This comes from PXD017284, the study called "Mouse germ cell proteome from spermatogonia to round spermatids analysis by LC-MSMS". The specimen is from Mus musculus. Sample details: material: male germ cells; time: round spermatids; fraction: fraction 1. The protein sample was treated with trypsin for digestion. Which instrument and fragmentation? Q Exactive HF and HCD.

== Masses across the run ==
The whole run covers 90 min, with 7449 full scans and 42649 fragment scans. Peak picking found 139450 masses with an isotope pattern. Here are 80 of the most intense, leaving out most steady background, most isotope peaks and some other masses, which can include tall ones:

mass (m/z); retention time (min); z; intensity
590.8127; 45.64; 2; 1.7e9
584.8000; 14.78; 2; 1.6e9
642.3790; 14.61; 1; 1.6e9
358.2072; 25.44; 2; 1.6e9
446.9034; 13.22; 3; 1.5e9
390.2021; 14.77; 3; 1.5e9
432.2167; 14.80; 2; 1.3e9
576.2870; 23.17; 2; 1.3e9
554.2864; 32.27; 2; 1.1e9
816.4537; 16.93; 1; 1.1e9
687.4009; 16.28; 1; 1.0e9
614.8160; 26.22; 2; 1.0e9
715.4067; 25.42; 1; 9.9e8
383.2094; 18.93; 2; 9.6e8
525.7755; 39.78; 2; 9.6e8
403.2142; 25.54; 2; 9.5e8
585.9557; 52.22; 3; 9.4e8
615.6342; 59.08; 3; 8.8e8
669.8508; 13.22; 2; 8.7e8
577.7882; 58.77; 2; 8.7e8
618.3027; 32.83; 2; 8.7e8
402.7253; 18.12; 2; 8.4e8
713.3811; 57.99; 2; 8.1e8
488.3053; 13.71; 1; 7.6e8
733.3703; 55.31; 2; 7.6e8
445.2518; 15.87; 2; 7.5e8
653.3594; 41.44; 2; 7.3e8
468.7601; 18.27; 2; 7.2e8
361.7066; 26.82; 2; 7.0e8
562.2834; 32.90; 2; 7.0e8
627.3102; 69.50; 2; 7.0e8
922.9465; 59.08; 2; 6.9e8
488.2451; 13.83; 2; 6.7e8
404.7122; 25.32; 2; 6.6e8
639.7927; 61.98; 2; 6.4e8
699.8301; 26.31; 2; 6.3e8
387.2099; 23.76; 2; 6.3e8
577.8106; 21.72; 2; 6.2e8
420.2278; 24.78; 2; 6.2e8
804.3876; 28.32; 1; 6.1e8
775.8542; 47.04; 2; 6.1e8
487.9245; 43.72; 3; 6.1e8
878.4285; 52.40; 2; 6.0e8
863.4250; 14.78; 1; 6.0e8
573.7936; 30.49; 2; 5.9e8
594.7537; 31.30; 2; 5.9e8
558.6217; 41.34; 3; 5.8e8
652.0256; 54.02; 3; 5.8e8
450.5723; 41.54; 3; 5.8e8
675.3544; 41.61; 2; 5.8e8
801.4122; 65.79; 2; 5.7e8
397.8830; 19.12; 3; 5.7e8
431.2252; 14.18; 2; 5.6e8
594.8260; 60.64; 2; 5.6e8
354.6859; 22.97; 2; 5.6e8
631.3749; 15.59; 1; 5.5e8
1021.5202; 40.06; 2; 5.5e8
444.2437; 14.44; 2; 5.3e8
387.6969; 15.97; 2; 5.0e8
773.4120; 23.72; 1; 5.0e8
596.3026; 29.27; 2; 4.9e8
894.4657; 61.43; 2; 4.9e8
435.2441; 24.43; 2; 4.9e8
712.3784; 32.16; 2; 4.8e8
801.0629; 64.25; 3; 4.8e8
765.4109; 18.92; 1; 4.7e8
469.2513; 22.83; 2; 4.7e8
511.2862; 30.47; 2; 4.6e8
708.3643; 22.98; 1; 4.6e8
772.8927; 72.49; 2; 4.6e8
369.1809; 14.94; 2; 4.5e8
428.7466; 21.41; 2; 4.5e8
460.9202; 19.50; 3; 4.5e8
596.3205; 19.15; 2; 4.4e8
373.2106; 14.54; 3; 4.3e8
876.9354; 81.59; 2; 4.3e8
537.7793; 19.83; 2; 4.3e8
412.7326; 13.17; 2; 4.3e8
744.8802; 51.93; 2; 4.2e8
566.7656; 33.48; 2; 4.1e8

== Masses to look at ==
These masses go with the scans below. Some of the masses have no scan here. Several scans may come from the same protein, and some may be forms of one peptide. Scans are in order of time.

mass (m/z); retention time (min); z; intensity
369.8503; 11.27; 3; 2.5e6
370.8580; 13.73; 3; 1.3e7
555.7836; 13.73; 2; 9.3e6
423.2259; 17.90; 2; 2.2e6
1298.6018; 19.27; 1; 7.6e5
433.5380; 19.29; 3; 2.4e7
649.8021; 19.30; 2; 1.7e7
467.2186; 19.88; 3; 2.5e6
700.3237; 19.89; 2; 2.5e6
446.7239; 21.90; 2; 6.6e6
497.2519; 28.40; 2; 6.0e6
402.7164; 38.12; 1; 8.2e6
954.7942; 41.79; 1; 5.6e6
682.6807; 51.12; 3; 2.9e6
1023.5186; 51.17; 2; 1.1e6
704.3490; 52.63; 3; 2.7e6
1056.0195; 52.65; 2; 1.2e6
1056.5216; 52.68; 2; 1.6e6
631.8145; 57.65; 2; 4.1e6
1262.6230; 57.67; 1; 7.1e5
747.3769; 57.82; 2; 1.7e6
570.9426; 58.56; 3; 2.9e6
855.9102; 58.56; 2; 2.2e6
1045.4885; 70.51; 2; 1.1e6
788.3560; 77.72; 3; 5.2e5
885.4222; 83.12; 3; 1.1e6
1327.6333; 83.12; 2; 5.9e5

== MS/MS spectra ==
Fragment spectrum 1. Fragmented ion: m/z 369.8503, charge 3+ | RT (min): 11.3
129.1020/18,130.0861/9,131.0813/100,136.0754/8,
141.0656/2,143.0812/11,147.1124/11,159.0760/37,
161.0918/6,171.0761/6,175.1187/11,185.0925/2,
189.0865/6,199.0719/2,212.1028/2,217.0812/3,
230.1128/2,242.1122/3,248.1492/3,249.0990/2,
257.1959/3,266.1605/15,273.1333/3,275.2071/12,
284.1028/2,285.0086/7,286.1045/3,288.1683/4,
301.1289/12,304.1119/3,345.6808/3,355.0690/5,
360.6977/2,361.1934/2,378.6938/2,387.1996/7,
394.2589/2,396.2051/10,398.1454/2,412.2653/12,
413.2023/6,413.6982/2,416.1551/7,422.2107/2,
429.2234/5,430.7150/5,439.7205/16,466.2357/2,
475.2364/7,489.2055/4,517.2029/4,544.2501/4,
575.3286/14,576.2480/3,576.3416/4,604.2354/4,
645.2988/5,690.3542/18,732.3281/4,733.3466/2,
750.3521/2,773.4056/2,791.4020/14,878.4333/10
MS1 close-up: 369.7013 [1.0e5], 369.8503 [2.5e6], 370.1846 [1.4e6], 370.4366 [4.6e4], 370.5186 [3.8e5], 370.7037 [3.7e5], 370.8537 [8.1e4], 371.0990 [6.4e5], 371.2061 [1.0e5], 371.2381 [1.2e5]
Putative peptide: SAASTDYHKK (confidence 0.99)
Fragment assignments:
mz,ion
147.1124,y1
275.2071,y2
412.2653,y3
575.3286,y4
288.1683,y4^2
690.3542,y5
345.6808,y5^2
791.4020,y6
396.2051,y6^2
878.4333,y7
439.7205,y7^2
475.2364,y8^2
159.0760,b2
230.1128,b3
129.1020,y1-H2O
130.0861,y1-NH3
257.1959,y2-H2O
387.1996,y6-H2O^2
430.7150,y7-H2O^2
466.2357,y8-H2O^2
141.0656,b2-H2O
212.1028,b3-H2O
131.0813,a2
143.0812,internal-AA
161.0918,internal-ST-CO
171.0761,internal-ST-H2O
189.0865,internal-ST
199.0719,internal-TD-H2O
217.0812,internal-TD
266.1605,internal-HK
273.1333,internal-YH-CO
286.1045,internal-STD-H2O
301.1289,internal-YH
304.1119,internal-STD
416.1551,internal-DYH
429.2234,internal-YHK
517.2029,internal-TDYH
544.2501,internal-DYHK
136.0754,imm. Y

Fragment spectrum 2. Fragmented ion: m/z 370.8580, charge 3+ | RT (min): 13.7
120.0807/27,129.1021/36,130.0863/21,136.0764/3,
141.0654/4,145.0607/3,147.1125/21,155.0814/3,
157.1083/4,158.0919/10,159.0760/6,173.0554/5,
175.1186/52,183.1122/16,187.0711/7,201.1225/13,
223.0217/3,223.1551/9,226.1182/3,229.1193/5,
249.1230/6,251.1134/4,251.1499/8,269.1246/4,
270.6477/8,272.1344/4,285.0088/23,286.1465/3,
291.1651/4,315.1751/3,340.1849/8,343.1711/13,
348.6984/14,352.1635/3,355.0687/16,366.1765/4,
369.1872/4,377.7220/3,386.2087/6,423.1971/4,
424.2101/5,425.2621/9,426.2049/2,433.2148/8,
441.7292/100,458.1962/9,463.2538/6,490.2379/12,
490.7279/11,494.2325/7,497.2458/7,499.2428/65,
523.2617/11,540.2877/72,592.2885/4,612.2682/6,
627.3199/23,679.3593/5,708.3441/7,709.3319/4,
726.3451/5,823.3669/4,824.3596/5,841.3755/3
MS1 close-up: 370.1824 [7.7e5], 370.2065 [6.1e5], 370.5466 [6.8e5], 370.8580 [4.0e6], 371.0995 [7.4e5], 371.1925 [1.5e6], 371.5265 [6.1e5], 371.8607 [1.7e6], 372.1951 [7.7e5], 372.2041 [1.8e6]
Putative peptide: LDGERPGPNR (confidence 0.99)
Fragment assignments:
mz,ion
175.1186,y1
540.2877,y5
270.6477,y5^2
348.6984,y6^2
441.7292,y8^2
499.2428,y9^2
229.1193,b2
286.1465,b5^2
157.1083,y1-H2O
158.0919,y1-NH3
272.1344,y2-NH3
369.1872,y3-NH3
426.2049,y4-NH3
523.2617,y5-NH3
679.3593,y6-NH3
340.1849,y6-NH3^2
433.2148,y8-NH3^2
490.2379,y9-H2O^2
490.7279,y9-NH3^2
201.1225,a2
145.0607,internal-DG-CO
155.0814,internal-PG
159.0760,internal-GE-CO
173.0554,internal-DG
187.0711,internal-GE
269.1246,internal-GPN
343.1711,internal-GER
366.1765,internal-PGPN
458.1962,internal-DGER

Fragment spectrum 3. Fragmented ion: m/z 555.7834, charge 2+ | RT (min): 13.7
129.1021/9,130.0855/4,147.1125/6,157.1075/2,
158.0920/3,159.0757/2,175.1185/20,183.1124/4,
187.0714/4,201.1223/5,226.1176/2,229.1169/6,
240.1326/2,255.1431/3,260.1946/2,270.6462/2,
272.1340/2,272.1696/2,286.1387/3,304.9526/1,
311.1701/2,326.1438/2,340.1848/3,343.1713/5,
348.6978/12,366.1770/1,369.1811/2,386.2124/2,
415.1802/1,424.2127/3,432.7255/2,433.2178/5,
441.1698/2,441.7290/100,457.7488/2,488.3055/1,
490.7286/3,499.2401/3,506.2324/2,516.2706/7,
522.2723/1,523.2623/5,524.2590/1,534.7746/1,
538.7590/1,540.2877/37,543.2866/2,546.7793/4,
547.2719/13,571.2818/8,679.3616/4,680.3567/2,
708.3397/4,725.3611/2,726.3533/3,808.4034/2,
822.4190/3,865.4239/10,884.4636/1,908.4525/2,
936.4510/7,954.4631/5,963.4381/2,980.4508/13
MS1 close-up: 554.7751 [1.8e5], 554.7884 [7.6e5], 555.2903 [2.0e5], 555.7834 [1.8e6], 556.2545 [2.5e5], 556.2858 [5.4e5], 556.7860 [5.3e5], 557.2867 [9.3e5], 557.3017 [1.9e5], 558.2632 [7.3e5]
Same neutral mass as scan 2, in a different charge state and at about the same time. Recurring here: that scan's b2, y1, y5, y5^2, y6^2, y8^2 and y9^2.
Putative peptide: LDGERPGPNR (confidence 0.99)
Fragment assignments:
mz,ion
175.1185,y1
386.2124,y3
540.2877,y5
270.6462,y5^2
348.6978,y6^2
441.7290,y8^2
499.2401,y9^2
229.1169,b2
286.1387,b3
415.1802,b4
571.2818,b5
725.3611,b7
936.4510,b9
157.1075,y1-H2O
158.0920,y1-NH3
272.1340,y2-NH3
523.2623,y5-NH3
679.3616,y6-NH3
340.1848,y6-NH3^2
808.4034,y7-NH3
865.4239,y8-NH3
432.7255,y8-H2O^2
433.2178,y8-NH3^2
980.4508,y9-NH3
490.7286,y9-NH3^2
201.1223,a2
543.2866,a5
908.4525,a9
546.7793,p-H2O^2
547.2719,p-NH3^2
159.0757,internal-GE-CO
187.0714,internal-GE
343.1713,internal-GER
366.1770,internal-PGPN

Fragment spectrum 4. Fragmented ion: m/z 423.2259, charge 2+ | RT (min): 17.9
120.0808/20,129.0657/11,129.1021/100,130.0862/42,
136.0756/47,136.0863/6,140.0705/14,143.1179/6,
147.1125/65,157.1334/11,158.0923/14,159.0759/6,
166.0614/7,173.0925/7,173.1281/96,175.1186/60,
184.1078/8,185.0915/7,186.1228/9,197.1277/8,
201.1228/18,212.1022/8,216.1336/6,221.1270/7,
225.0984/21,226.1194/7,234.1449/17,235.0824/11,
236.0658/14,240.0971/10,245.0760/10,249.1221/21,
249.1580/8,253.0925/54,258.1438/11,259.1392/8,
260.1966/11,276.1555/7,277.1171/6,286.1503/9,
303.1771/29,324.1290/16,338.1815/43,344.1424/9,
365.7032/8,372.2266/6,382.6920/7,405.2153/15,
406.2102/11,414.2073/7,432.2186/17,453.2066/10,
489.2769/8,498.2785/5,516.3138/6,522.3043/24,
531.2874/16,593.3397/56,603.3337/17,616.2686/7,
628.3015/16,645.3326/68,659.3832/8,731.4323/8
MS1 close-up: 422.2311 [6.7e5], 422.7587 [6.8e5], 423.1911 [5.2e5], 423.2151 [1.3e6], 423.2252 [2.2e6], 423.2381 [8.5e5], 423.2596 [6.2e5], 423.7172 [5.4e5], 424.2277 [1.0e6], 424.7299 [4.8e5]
Putative peptide: SLNVEQR (confidence 0.98)
Fragment assignments:
mz,ion
175.1186,y1
303.1771,y2
432.2186,y3
531.2874,y4
645.3326,y5
201.1228,b2
158.0923,y1-NH3
286.1503,y2-NH3
414.2073,y3-H2O
628.3015,y5-NH3
173.1281,a2

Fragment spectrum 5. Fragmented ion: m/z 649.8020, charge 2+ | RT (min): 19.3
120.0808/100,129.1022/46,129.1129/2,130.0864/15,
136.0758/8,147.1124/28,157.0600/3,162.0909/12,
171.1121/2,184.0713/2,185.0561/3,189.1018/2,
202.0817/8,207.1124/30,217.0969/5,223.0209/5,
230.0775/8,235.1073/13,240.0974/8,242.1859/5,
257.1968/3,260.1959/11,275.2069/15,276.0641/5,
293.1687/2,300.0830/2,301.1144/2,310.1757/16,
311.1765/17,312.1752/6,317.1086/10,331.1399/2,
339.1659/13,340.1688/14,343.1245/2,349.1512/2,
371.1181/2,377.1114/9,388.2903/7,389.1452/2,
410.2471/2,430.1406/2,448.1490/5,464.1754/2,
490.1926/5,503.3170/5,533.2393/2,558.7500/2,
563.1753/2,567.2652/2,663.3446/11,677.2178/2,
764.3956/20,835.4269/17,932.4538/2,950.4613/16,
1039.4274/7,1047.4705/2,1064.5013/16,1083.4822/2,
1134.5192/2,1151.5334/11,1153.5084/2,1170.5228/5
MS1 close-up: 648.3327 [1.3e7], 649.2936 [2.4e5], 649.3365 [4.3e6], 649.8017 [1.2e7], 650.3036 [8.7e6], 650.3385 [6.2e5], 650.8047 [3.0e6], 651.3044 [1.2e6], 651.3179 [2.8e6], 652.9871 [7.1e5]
Putative peptide: FSNDATC[Carbamidomethyl]DIKK (confidence 0.99)
Fragment assignments:
mz,ion
147.1124,y1
275.2069,y2
388.2903,y3
503.3170,y4
663.3446,y5
764.3956,y6
835.4269,y7
950.4613,y8
1064.5013,y9
1151.5334,y10
235.1073,b2
349.1512,b3
464.1754,b4
129.1022,y1-H2O
130.0864,y1-NH3
257.1968,y2-H2O
932.4538,y8-H2O
1047.4705,y9-NH3
567.2652,y10-H2O^2
217.0969,b2-H2O
331.1399,b3-H2O
207.1124,a2
184.0713,internal-SN-H2O
202.0817,internal-SN
230.0775,internal-ND
242.1859,internal-IK
276.0641,internal-C[Carbamidomethyl]D
301.1144,internal-NDA
317.1086,internal-SND
377.1114,internal-TC[Carbamidomethyl]D
389.1452,internal-C[Carbamidomethyl]DI
448.1490,internal-DATC[Carbamidomethyl]
490.1926,internal-TC[Carbamidomethyl]DI
120.0808,imm. F

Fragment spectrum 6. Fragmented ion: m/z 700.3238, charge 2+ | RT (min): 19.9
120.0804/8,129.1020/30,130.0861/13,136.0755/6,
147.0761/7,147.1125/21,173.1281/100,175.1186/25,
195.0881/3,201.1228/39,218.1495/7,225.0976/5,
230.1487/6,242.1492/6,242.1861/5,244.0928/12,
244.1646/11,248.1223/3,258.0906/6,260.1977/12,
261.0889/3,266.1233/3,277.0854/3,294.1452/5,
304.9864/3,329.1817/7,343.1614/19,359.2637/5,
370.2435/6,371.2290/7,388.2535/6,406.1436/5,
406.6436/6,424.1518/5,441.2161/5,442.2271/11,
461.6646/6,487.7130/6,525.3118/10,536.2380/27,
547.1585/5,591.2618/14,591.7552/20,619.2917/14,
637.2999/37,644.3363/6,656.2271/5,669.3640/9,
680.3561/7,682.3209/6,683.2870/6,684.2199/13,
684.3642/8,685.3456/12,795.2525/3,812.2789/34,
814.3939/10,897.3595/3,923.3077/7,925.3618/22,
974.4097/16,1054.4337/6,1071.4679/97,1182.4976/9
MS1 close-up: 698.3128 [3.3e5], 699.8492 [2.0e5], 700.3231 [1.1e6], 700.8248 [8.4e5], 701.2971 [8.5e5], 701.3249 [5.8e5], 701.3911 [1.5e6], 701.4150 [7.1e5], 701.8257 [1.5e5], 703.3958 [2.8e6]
Putative peptide: SLQPC[Carbamidomethyl]EC[Carbamidomethyl]HQIK (confidence 0.99)
Fragment assignments:
mz,ion
147.1125,y1
260.1977,y2
388.2535,y3
525.3118,y4
685.3456,y5
814.3939,y6
974.4097,y7
487.7130,y7^2
1071.4679,y8
536.2380,y8^2
201.1228,b2
329.1817,b3
129.1020,y1-H2O
130.0861,y1-NH3
242.1861,y2-H2O
370.2435,y3-H2O
371.2290,y3-NH3
1054.4337,y8-NH3
1182.4976,y9-NH3
591.2618,y9-H2O^2
591.7552,y9-NH3^2
173.1281,a2
242.1492,internal-LQ
258.0906,internal-PC[Carbamidomethyl]
266.1233,internal-HQ
547.1585,internal-PC[Carbamidomethyl]EC[Carbamidomethyl]
684.2199,internal-PC[Carbamidomethyl]EC[Carbamidomethyl]H
812.2789,internal-PC[Carbamidomethyl]EC[Carbamidomethyl]HQ

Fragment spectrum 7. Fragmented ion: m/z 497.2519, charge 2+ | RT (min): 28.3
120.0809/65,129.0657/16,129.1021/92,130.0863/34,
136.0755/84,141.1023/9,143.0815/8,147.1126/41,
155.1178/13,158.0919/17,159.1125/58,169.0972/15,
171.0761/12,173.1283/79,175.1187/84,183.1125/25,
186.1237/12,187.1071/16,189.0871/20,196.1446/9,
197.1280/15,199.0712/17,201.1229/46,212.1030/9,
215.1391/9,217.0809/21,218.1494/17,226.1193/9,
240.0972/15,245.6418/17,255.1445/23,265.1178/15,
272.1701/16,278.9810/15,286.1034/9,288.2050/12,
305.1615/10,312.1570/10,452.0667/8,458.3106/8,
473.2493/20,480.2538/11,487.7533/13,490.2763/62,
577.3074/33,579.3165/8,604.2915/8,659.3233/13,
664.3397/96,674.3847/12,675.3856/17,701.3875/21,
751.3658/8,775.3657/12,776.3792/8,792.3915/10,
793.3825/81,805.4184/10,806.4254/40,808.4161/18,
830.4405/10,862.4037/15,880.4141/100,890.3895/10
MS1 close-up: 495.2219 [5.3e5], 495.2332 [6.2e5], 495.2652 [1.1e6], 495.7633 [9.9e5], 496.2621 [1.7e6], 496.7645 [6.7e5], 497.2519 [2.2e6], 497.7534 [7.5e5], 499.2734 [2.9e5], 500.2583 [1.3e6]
Putative peptide: LSESSPAFR (confidence 0.99)
Fragment assignments:
mz,ion
175.1187,y1
490.2763,y4
245.6418,y4^2
577.3074,y5
664.3397,y6
793.3825,y7
880.4141,y8
201.1229,b2
158.0919,y1-NH3
305.1615,y2-NH3
473.2493,y4-NH3
775.3657,y7-H2O
862.4037,y8-H2O
183.1125,b2-H2O
312.1570,b3-H2O
173.1283,a2
141.1023,internal-PA-CO
169.0972,internal-PA
189.0871,internal-SE-CO
199.0712,internal-SE-H2O
217.0809,internal-SE
120.0809,imm. F

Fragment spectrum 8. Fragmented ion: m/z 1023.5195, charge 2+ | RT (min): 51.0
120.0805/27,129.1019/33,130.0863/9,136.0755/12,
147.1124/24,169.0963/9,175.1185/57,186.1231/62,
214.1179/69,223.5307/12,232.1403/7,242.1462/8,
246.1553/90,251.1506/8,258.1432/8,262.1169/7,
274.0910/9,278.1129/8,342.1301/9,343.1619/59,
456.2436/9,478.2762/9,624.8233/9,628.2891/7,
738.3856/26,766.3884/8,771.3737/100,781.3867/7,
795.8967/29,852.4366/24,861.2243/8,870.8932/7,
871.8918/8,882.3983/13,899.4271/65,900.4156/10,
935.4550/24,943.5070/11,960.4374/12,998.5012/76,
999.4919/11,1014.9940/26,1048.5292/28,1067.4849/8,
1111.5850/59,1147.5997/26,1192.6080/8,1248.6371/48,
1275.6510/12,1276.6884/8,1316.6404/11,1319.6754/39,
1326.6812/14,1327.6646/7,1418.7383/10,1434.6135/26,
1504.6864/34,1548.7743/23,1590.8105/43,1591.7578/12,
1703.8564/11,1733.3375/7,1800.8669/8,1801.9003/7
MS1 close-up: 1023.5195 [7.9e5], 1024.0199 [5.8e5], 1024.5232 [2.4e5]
Putative peptide: NVELN[Deamidated]GVAHLVQPNQADAR (confidence 0.99)
Fragment assignments:
mz,ion
175.1185,y1
246.1553,y2
771.3737,y7
899.4271,y8
998.5012,y9
1111.5850,y10
1248.6371,y11
624.8233,y11^2
1319.6754,y12
1418.7383,y13
738.3856,y14^2
1590.8105,y15
795.8967,y15^2
1703.8564,y16
852.4366,y16^2
214.1179,b2
343.1619,b3
456.2436,b4
628.2891,b6
935.4550,b9
1048.5292,b10
1147.5997,b11
1275.6510,b12
1800.8669,b17
882.3983,y8-NH3
186.1231,a2
1014.9940,p-NH3^2
251.1506,internal-HL
478.2762,internal-HLVQ

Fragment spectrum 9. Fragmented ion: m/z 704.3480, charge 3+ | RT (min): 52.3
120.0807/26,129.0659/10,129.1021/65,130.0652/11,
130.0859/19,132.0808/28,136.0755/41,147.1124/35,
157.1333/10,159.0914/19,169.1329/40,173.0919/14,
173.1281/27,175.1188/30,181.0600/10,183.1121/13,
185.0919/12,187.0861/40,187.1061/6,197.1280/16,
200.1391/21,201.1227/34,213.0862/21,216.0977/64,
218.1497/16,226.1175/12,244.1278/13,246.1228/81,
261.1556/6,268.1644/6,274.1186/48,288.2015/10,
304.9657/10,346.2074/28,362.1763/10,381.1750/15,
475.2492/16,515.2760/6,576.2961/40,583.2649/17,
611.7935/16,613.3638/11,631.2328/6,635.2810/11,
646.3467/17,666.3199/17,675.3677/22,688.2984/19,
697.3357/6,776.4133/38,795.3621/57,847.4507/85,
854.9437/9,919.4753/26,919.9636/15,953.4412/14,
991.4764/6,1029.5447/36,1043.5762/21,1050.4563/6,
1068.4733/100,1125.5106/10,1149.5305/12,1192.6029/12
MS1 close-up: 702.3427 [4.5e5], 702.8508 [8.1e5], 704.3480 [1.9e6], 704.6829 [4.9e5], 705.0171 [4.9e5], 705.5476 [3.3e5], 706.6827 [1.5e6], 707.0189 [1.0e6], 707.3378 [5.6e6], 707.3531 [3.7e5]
Putative peptide: SWEERPPADPVATVTEGAAK (confidence 0.99)
Fragment assignments:
mz,ion
147.1124,y1
218.1497,y2
346.2074,y4
475.2492,y5
576.2961,y6
675.3677,y7
776.4133,y8
847.4507,y9
1043.5762,y11
854.9437,y17^2
919.4753,y18^2
274.1186,b2
688.2984,b5
953.4412,b8
1068.4733,b9
583.2649,b10^2
129.1021,y1-H2O
130.0859,y1-NH3
200.1391,y2-H2O
201.1227,y2-NH3
1050.4563,b9-H2O
246.1228,a2
129.0659,internal-GA
169.1329,internal-PV-CO
173.0919,internal-AT
185.0919,internal-DP-CO
197.1280,internal-PV
213.0862,internal-DP
268.1644,internal-PVA
381.1750,internal-PPAD
159.0914,imm. W

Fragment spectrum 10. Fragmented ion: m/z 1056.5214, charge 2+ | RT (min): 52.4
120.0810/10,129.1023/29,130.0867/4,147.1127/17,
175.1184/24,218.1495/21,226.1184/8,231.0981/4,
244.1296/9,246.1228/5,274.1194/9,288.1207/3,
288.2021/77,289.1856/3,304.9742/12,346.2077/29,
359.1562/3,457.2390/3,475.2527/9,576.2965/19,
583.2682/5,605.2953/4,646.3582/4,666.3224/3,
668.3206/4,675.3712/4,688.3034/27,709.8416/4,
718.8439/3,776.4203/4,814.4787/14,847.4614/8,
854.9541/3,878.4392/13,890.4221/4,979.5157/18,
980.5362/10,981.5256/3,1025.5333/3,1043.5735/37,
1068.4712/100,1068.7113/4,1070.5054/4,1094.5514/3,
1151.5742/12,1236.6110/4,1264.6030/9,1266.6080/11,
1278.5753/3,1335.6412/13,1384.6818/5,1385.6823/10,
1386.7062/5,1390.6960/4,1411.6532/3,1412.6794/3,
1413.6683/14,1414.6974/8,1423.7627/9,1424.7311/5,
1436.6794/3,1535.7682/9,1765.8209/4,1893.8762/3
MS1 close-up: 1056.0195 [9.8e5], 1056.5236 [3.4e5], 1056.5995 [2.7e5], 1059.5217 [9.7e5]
Putative peptide: SWEERPPADPVATVTEGAAK as its M+1 isotope (confidence 0.99)
Fragment assignments:
mz,ion
147.1127,y1
218.1495,y2
289.1856,y3
346.2077,y4
475.2527,y5
576.2965,y6
675.3712,y7
776.4203,y8
847.4614,y9
1043.5735,y11
1423.7627,y15
854.9541,y17^2
274.1194,b2
688.3034,b5
1068.4712,b9
583.2682,b10^2
1264.6030,b11
1335.6412,b12
668.3206,b12^2
1436.6794,b13
718.8439,b13^2
1535.7682,b14
1765.8209,b16
1893.8762,b18
129.1023,y1-H2O
130.0867,y1-NH3
457.2390,y5-H2O
709.8416,b13-H2O^2
246.1228,a2
231.0981,internal-TE
288.1207,internal-TEG
359.1562,internal-TEGA

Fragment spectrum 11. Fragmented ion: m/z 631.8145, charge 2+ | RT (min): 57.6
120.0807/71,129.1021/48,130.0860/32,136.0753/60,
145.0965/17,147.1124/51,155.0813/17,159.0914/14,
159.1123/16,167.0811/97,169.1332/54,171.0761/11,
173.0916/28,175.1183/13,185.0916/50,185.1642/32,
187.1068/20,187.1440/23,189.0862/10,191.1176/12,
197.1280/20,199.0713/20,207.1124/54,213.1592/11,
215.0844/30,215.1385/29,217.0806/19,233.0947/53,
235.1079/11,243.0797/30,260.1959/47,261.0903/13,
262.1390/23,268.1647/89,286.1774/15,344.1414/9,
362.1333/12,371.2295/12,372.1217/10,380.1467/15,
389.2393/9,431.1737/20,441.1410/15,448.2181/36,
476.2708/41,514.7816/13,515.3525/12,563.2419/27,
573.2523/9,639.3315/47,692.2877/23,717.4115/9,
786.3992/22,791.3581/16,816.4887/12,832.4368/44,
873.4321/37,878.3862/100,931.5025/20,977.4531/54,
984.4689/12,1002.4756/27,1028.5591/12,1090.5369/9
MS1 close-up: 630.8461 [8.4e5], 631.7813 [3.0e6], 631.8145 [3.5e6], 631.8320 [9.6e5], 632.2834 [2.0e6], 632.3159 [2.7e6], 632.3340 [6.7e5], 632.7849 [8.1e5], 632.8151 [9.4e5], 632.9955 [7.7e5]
Putative peptide: ATIVSVEDWDK (confidence 0.99)
Fragment assignments:
mz,ion
147.1124,y1
262.1390,y2
448.2181,y3
563.2419,y4
692.2877,y5
791.3581,y6
878.3862,y7
977.4531,y8
1090.5369,y9
173.0916,b2
286.1774,b3
129.1021,y1-H2O
130.0860,y1-NH3
155.0813,b2-H2O
268.1647,b3-H2O
145.0965,a2
344.1414,internal-VED
431.1737,internal-SVED
159.0914,imm. W
Looks chimeric with: EMESFYSELK (2+, m/z 631.78): y2 260.1959, b2 261.0903, y3 389.2393, y4 476.2708, y5 639.3315, y6 786.3992, y7 873.4321, y8 1002.4756

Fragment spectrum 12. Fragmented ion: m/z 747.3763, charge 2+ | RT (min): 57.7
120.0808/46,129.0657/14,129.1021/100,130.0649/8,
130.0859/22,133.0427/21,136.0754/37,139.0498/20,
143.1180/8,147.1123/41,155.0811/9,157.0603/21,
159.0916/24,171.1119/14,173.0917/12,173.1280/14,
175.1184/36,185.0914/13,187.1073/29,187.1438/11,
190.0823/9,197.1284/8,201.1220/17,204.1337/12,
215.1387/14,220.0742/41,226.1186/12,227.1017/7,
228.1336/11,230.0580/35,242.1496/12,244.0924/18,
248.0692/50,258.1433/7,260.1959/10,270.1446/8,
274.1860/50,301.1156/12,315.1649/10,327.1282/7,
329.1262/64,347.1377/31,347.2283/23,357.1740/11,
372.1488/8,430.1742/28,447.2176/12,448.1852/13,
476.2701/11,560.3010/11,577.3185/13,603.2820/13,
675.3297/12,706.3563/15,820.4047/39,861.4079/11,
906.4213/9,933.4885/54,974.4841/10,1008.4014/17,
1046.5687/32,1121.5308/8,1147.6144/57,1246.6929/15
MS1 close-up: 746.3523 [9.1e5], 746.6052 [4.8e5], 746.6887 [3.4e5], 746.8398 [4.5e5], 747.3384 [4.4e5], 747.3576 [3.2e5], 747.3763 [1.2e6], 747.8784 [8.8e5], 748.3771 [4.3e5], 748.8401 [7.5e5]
Putative peptide: C[Carbamidomethyl]SVTLLNETESLK (confidence 0.99)
Fragment assignments:
mz,ion
147.1123,y1
260.1959,y2
347.2283,y3
476.2701,y4
577.3185,y5
706.3563,y6
820.4047,y7
933.4885,y8
1046.5687,y9
1147.6144,y10
1246.6929,y11
248.0692,b2
347.1377,b3
448.1852,b4
129.1021,y1-H2O
130.0859,y1-NH3
230.0580,b2-H2O
329.1262,b3-H2O
430.1742,b4-H2O
133.0427,a1
220.0742,a2
173.1280,internal-VT-CO
187.1073,internal-SV
187.1438,internal-TL-CO
197.1284,internal-TL-H2O
201.1220,internal-VT
215.1387,internal-TL
228.1336,internal-LN
244.0924,internal-NE
357.1740,internal-LNE
Looks chimeric with: DGQAM[Oxidation]LWDLNEGK (2+, m/z 746.84): y2 204.1337, b3 301.1156, b4 372.1488, y4 447.2176, y5 560.3010, y6 675.3297, y7 861.4079, y9 1121.5308

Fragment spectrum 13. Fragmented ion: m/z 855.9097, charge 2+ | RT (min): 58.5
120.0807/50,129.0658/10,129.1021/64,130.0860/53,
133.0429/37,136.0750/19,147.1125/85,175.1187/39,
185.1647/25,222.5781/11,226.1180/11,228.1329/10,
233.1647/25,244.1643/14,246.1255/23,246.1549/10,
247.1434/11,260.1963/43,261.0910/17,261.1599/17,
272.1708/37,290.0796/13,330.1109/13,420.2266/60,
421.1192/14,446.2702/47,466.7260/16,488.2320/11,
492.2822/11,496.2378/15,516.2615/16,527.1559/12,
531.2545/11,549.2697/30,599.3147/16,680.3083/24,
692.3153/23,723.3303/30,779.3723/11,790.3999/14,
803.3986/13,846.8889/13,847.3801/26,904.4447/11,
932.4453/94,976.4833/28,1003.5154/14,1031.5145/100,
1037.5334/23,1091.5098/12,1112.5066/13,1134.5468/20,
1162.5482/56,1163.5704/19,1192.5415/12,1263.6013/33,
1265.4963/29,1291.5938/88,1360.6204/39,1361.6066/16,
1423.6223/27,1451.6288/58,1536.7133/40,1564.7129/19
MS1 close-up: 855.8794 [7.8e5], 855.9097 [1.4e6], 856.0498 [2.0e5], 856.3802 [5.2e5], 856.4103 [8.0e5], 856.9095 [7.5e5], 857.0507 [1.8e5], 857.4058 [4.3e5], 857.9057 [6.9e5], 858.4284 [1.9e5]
Putative peptide: VIDRDGFEVMEC[Carbamidomethyl]IK (confidence 0.99)
Fragment assignments:
mz,ion
147.1125,y1
260.1963,y2
420.2266,y3
549.2697,y4
680.3083,y5
779.3723,y6
1112.5066,y9
692.3153,y11^2
599.3147,b5
803.3986,b7
932.4453,b8
466.7260,b8^2
1031.5145,b9
516.2615,b9^2
1162.5482,b10
1291.5938,b11
1451.6288,b12
1564.7129,b13
129.1021,y1-H2O
130.0860,y1-NH3
531.2545,y4-H2O
185.1647,a2
904.4447,a8
1003.5154,a9
1263.6013,a11
1423.6223,a12
1536.7133,a13
261.0910,internal-ME
290.0796,internal-EC[Carbamidomethyl]
421.1192,internal-MEC[Carbamidomethyl]
120.0807,imm. F
133.0429,imm. C(cam)

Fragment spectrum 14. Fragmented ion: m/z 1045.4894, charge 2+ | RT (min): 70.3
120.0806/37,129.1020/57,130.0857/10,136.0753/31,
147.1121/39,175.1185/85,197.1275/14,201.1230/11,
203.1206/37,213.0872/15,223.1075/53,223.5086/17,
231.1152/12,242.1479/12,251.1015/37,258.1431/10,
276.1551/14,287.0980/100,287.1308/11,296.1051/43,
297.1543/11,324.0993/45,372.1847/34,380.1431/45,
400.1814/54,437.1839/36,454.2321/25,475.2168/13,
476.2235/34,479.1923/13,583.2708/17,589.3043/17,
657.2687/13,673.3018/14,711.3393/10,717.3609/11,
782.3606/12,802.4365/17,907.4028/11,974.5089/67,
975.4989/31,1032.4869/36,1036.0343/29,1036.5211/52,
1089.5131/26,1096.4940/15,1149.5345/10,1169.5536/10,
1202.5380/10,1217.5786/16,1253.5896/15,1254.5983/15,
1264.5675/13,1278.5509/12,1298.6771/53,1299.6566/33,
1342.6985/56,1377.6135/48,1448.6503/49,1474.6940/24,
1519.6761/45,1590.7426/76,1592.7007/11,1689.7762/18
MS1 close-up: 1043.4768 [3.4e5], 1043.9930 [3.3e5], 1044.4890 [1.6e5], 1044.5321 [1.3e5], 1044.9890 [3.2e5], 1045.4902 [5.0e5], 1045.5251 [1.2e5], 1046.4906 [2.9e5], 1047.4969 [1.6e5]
Putative peptide: DGNLVAAAC[Carbamidomethyl]QN[Deamidated]GSIQIWDR as its M+1 isotope (confidence 0.75)
Fragment assignments:
mz,ion
175.1185,y1
476.2235,y3
589.3043,y4
717.3609,y5
974.5089,y8
1089.5131,y9
1217.5786,y10
1377.6135,y11
1448.6503,y12
1519.6761,y13
1590.7426,y14
1689.7762,y15
287.0980,b3
400.1814,b4
372.1847,a4
242.1479,internal-VAA
258.1431,internal-GSI

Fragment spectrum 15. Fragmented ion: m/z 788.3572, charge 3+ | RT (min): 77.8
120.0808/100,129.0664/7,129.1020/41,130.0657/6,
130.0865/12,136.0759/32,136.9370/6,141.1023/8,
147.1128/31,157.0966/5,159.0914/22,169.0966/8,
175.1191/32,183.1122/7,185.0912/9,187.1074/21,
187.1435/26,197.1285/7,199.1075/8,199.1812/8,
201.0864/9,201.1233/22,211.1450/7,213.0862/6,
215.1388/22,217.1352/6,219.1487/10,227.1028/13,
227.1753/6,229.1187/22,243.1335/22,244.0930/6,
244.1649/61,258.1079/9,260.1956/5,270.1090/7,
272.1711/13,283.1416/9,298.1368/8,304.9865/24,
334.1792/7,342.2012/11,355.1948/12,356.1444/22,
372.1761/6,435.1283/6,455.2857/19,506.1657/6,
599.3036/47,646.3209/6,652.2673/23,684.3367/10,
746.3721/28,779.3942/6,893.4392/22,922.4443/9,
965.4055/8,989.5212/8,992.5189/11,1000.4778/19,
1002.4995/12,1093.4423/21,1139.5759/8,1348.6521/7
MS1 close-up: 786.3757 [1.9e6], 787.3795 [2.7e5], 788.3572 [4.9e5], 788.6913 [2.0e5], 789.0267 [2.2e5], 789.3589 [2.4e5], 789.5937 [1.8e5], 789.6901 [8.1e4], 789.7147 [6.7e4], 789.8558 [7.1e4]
Putative peptide: not identified

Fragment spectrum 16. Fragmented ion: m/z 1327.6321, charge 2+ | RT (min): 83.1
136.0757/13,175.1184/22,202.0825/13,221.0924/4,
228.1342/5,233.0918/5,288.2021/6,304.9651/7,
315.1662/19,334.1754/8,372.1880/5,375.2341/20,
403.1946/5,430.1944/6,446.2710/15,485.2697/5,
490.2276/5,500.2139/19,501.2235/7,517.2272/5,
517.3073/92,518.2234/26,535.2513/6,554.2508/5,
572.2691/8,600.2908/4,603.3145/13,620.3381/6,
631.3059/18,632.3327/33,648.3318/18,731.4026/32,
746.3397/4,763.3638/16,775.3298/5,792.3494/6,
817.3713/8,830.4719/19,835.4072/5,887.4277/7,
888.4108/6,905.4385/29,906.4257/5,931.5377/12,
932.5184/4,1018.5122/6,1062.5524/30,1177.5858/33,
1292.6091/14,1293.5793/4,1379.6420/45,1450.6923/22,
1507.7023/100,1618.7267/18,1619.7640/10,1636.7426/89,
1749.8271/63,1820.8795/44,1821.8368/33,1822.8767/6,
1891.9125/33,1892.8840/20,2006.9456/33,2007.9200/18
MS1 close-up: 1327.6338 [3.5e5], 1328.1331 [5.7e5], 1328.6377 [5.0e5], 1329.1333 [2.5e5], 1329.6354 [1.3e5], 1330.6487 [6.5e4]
Putative peptide: YGISNLDAAIEGASDDMTVVDAASLR (confidence 0.99)
Fragment assignments:
mz,ion
175.1184,y1
288.2021,y2
375.2341,y3
446.2710,y4
517.3073,y5
632.3327,y6
731.4026,y7
830.4719,y8
1062.5524,y10
1177.5858,y11
1292.6091,y12
1379.6420,y13
1450.6923,y14
1507.7023,y15
1636.7426,y16
1749.8271,y17
1820.8795,y18
1891.9125,y19
2006.9456,y20
221.0924,b2
334.1754,b3
535.2513,b5
648.3318,b6
763.3638,b7
905.4385,b9
1018.5122,b10
1618.7267,y16-H2O
403.1946,b4-H2O
518.2234,b5-NH3
631.3059,b6-NH3
746.3397,b7-NH3
817.3713,b8-NH3
887.4277,b9-H2O
888.4108,b9-NH3
620.3381,a6
202.0825,internal-SN
228.1342,internal-NL
315.1662,internal-ISN
372.1880,internal-GISN
430.1944,internal-SNLD
136.0757,imm. Y

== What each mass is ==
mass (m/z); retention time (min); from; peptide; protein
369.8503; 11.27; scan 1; SAASTDYHKK; Pdha2
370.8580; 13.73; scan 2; LDGERPGPNR; Mta1
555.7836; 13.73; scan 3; LDGERPGPNR; Mta1
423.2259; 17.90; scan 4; SLNVEQR; Rnf123
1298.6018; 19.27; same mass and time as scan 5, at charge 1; FSNDATC[Carbamidomethyl]DIKK; Pdha2
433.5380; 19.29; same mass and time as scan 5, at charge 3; FSNDATC[Carbamidomethyl]DIKK; Pdha2
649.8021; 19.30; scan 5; FSNDATC[Carbamidomethyl]DIKK; Pdha2
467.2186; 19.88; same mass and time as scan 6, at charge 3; SLQPC[Carbamidomethyl]EC[Carbamidomethyl]HQIK; Wdr70
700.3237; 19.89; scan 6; SLQPC[Carbamidomethyl]EC[Carbamidomethyl]HQIK; Wdr70
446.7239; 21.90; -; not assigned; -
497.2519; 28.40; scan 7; LSESSPAFR; Trmt1
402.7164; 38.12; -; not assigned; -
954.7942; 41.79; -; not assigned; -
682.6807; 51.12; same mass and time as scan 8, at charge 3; NVELN[Deamidated]GVAHLVQPNQADAR; Trmt1
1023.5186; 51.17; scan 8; NVELN[Deamidated]GVAHLVQPNQADAR; Trmt1
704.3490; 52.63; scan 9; SWEERPPADPVATVTEGAAK; Trmt1
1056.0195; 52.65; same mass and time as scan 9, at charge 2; SWEERPPADPVATVTEGAAK; Trmt1
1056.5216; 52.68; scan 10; SWEERPPADPVATVTEGAAK as its M+1 isotope; Trmt1
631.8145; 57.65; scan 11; ATIVSVEDWDK; Rnf123
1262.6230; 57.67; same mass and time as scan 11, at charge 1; ATIVSVEDWDK; Rnf123
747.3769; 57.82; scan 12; C[Carbamidomethyl]SVTLLNETESLK; Mta1
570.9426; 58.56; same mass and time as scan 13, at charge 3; VIDRDGFEVMEC[Carbamidomethyl]IK; Wdr70
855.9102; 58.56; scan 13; VIDRDGFEVMEC[Carbamidomethyl]IK; Wdr70
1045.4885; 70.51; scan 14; DGNLVAAAC[Carbamidomethyl]QN[Deamidated]GSIQIWDR as its M+1 isotope (uncertain); Wdr70, if the peptide is right
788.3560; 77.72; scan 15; not assigned; -
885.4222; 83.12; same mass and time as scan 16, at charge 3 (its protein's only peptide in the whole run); YGISNLDAAIEGASDDMTVVDAASLR; Mff (rests on one peptide)
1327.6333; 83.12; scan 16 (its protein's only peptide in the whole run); YGISNLDAAIEGASDDMTVVDAASLR; Mff (rests on one peptide)

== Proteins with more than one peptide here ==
- Scans 1 and 5: 2 peptides of Pyruvate dehydrogenase E1 component subunit alpha, testis-specific form, mitochondrial (Pdha2, P35487). These scans cover residues 31-41 and 237-246 of its 391 residues.
- Scans 2, 3 and 12: 2 peptides of Metastasis-associated protein MTA1 (Mta1, Q8K4B0). These scans cover residues 126-138 and 436-445 of its 715 residues.
- Scans 4 and 11: 2 peptides of E3 ubiquitin-protein ligase RNF123 (Rnf123, Q5XPI3). These scans cover residues 709-715 and 1293-1303 of its 1314 residues.
- Scans 6 and 13: 2 peptides of WD repeat-containing protein 70 (Wdr70, Q3TWF6). These scans cover residues 226-236 and 258-271 of its 657 residues. Scan 14 may belong here too.
- Scans 7, 8, 9 and 10: 3 peptides of tRNA (guanine(26)-N(2))-dimethyltransferase (Trmt1, Q3TX08). These scans cover residues 45-64, 195-213 and 512-520 of its 663 residues.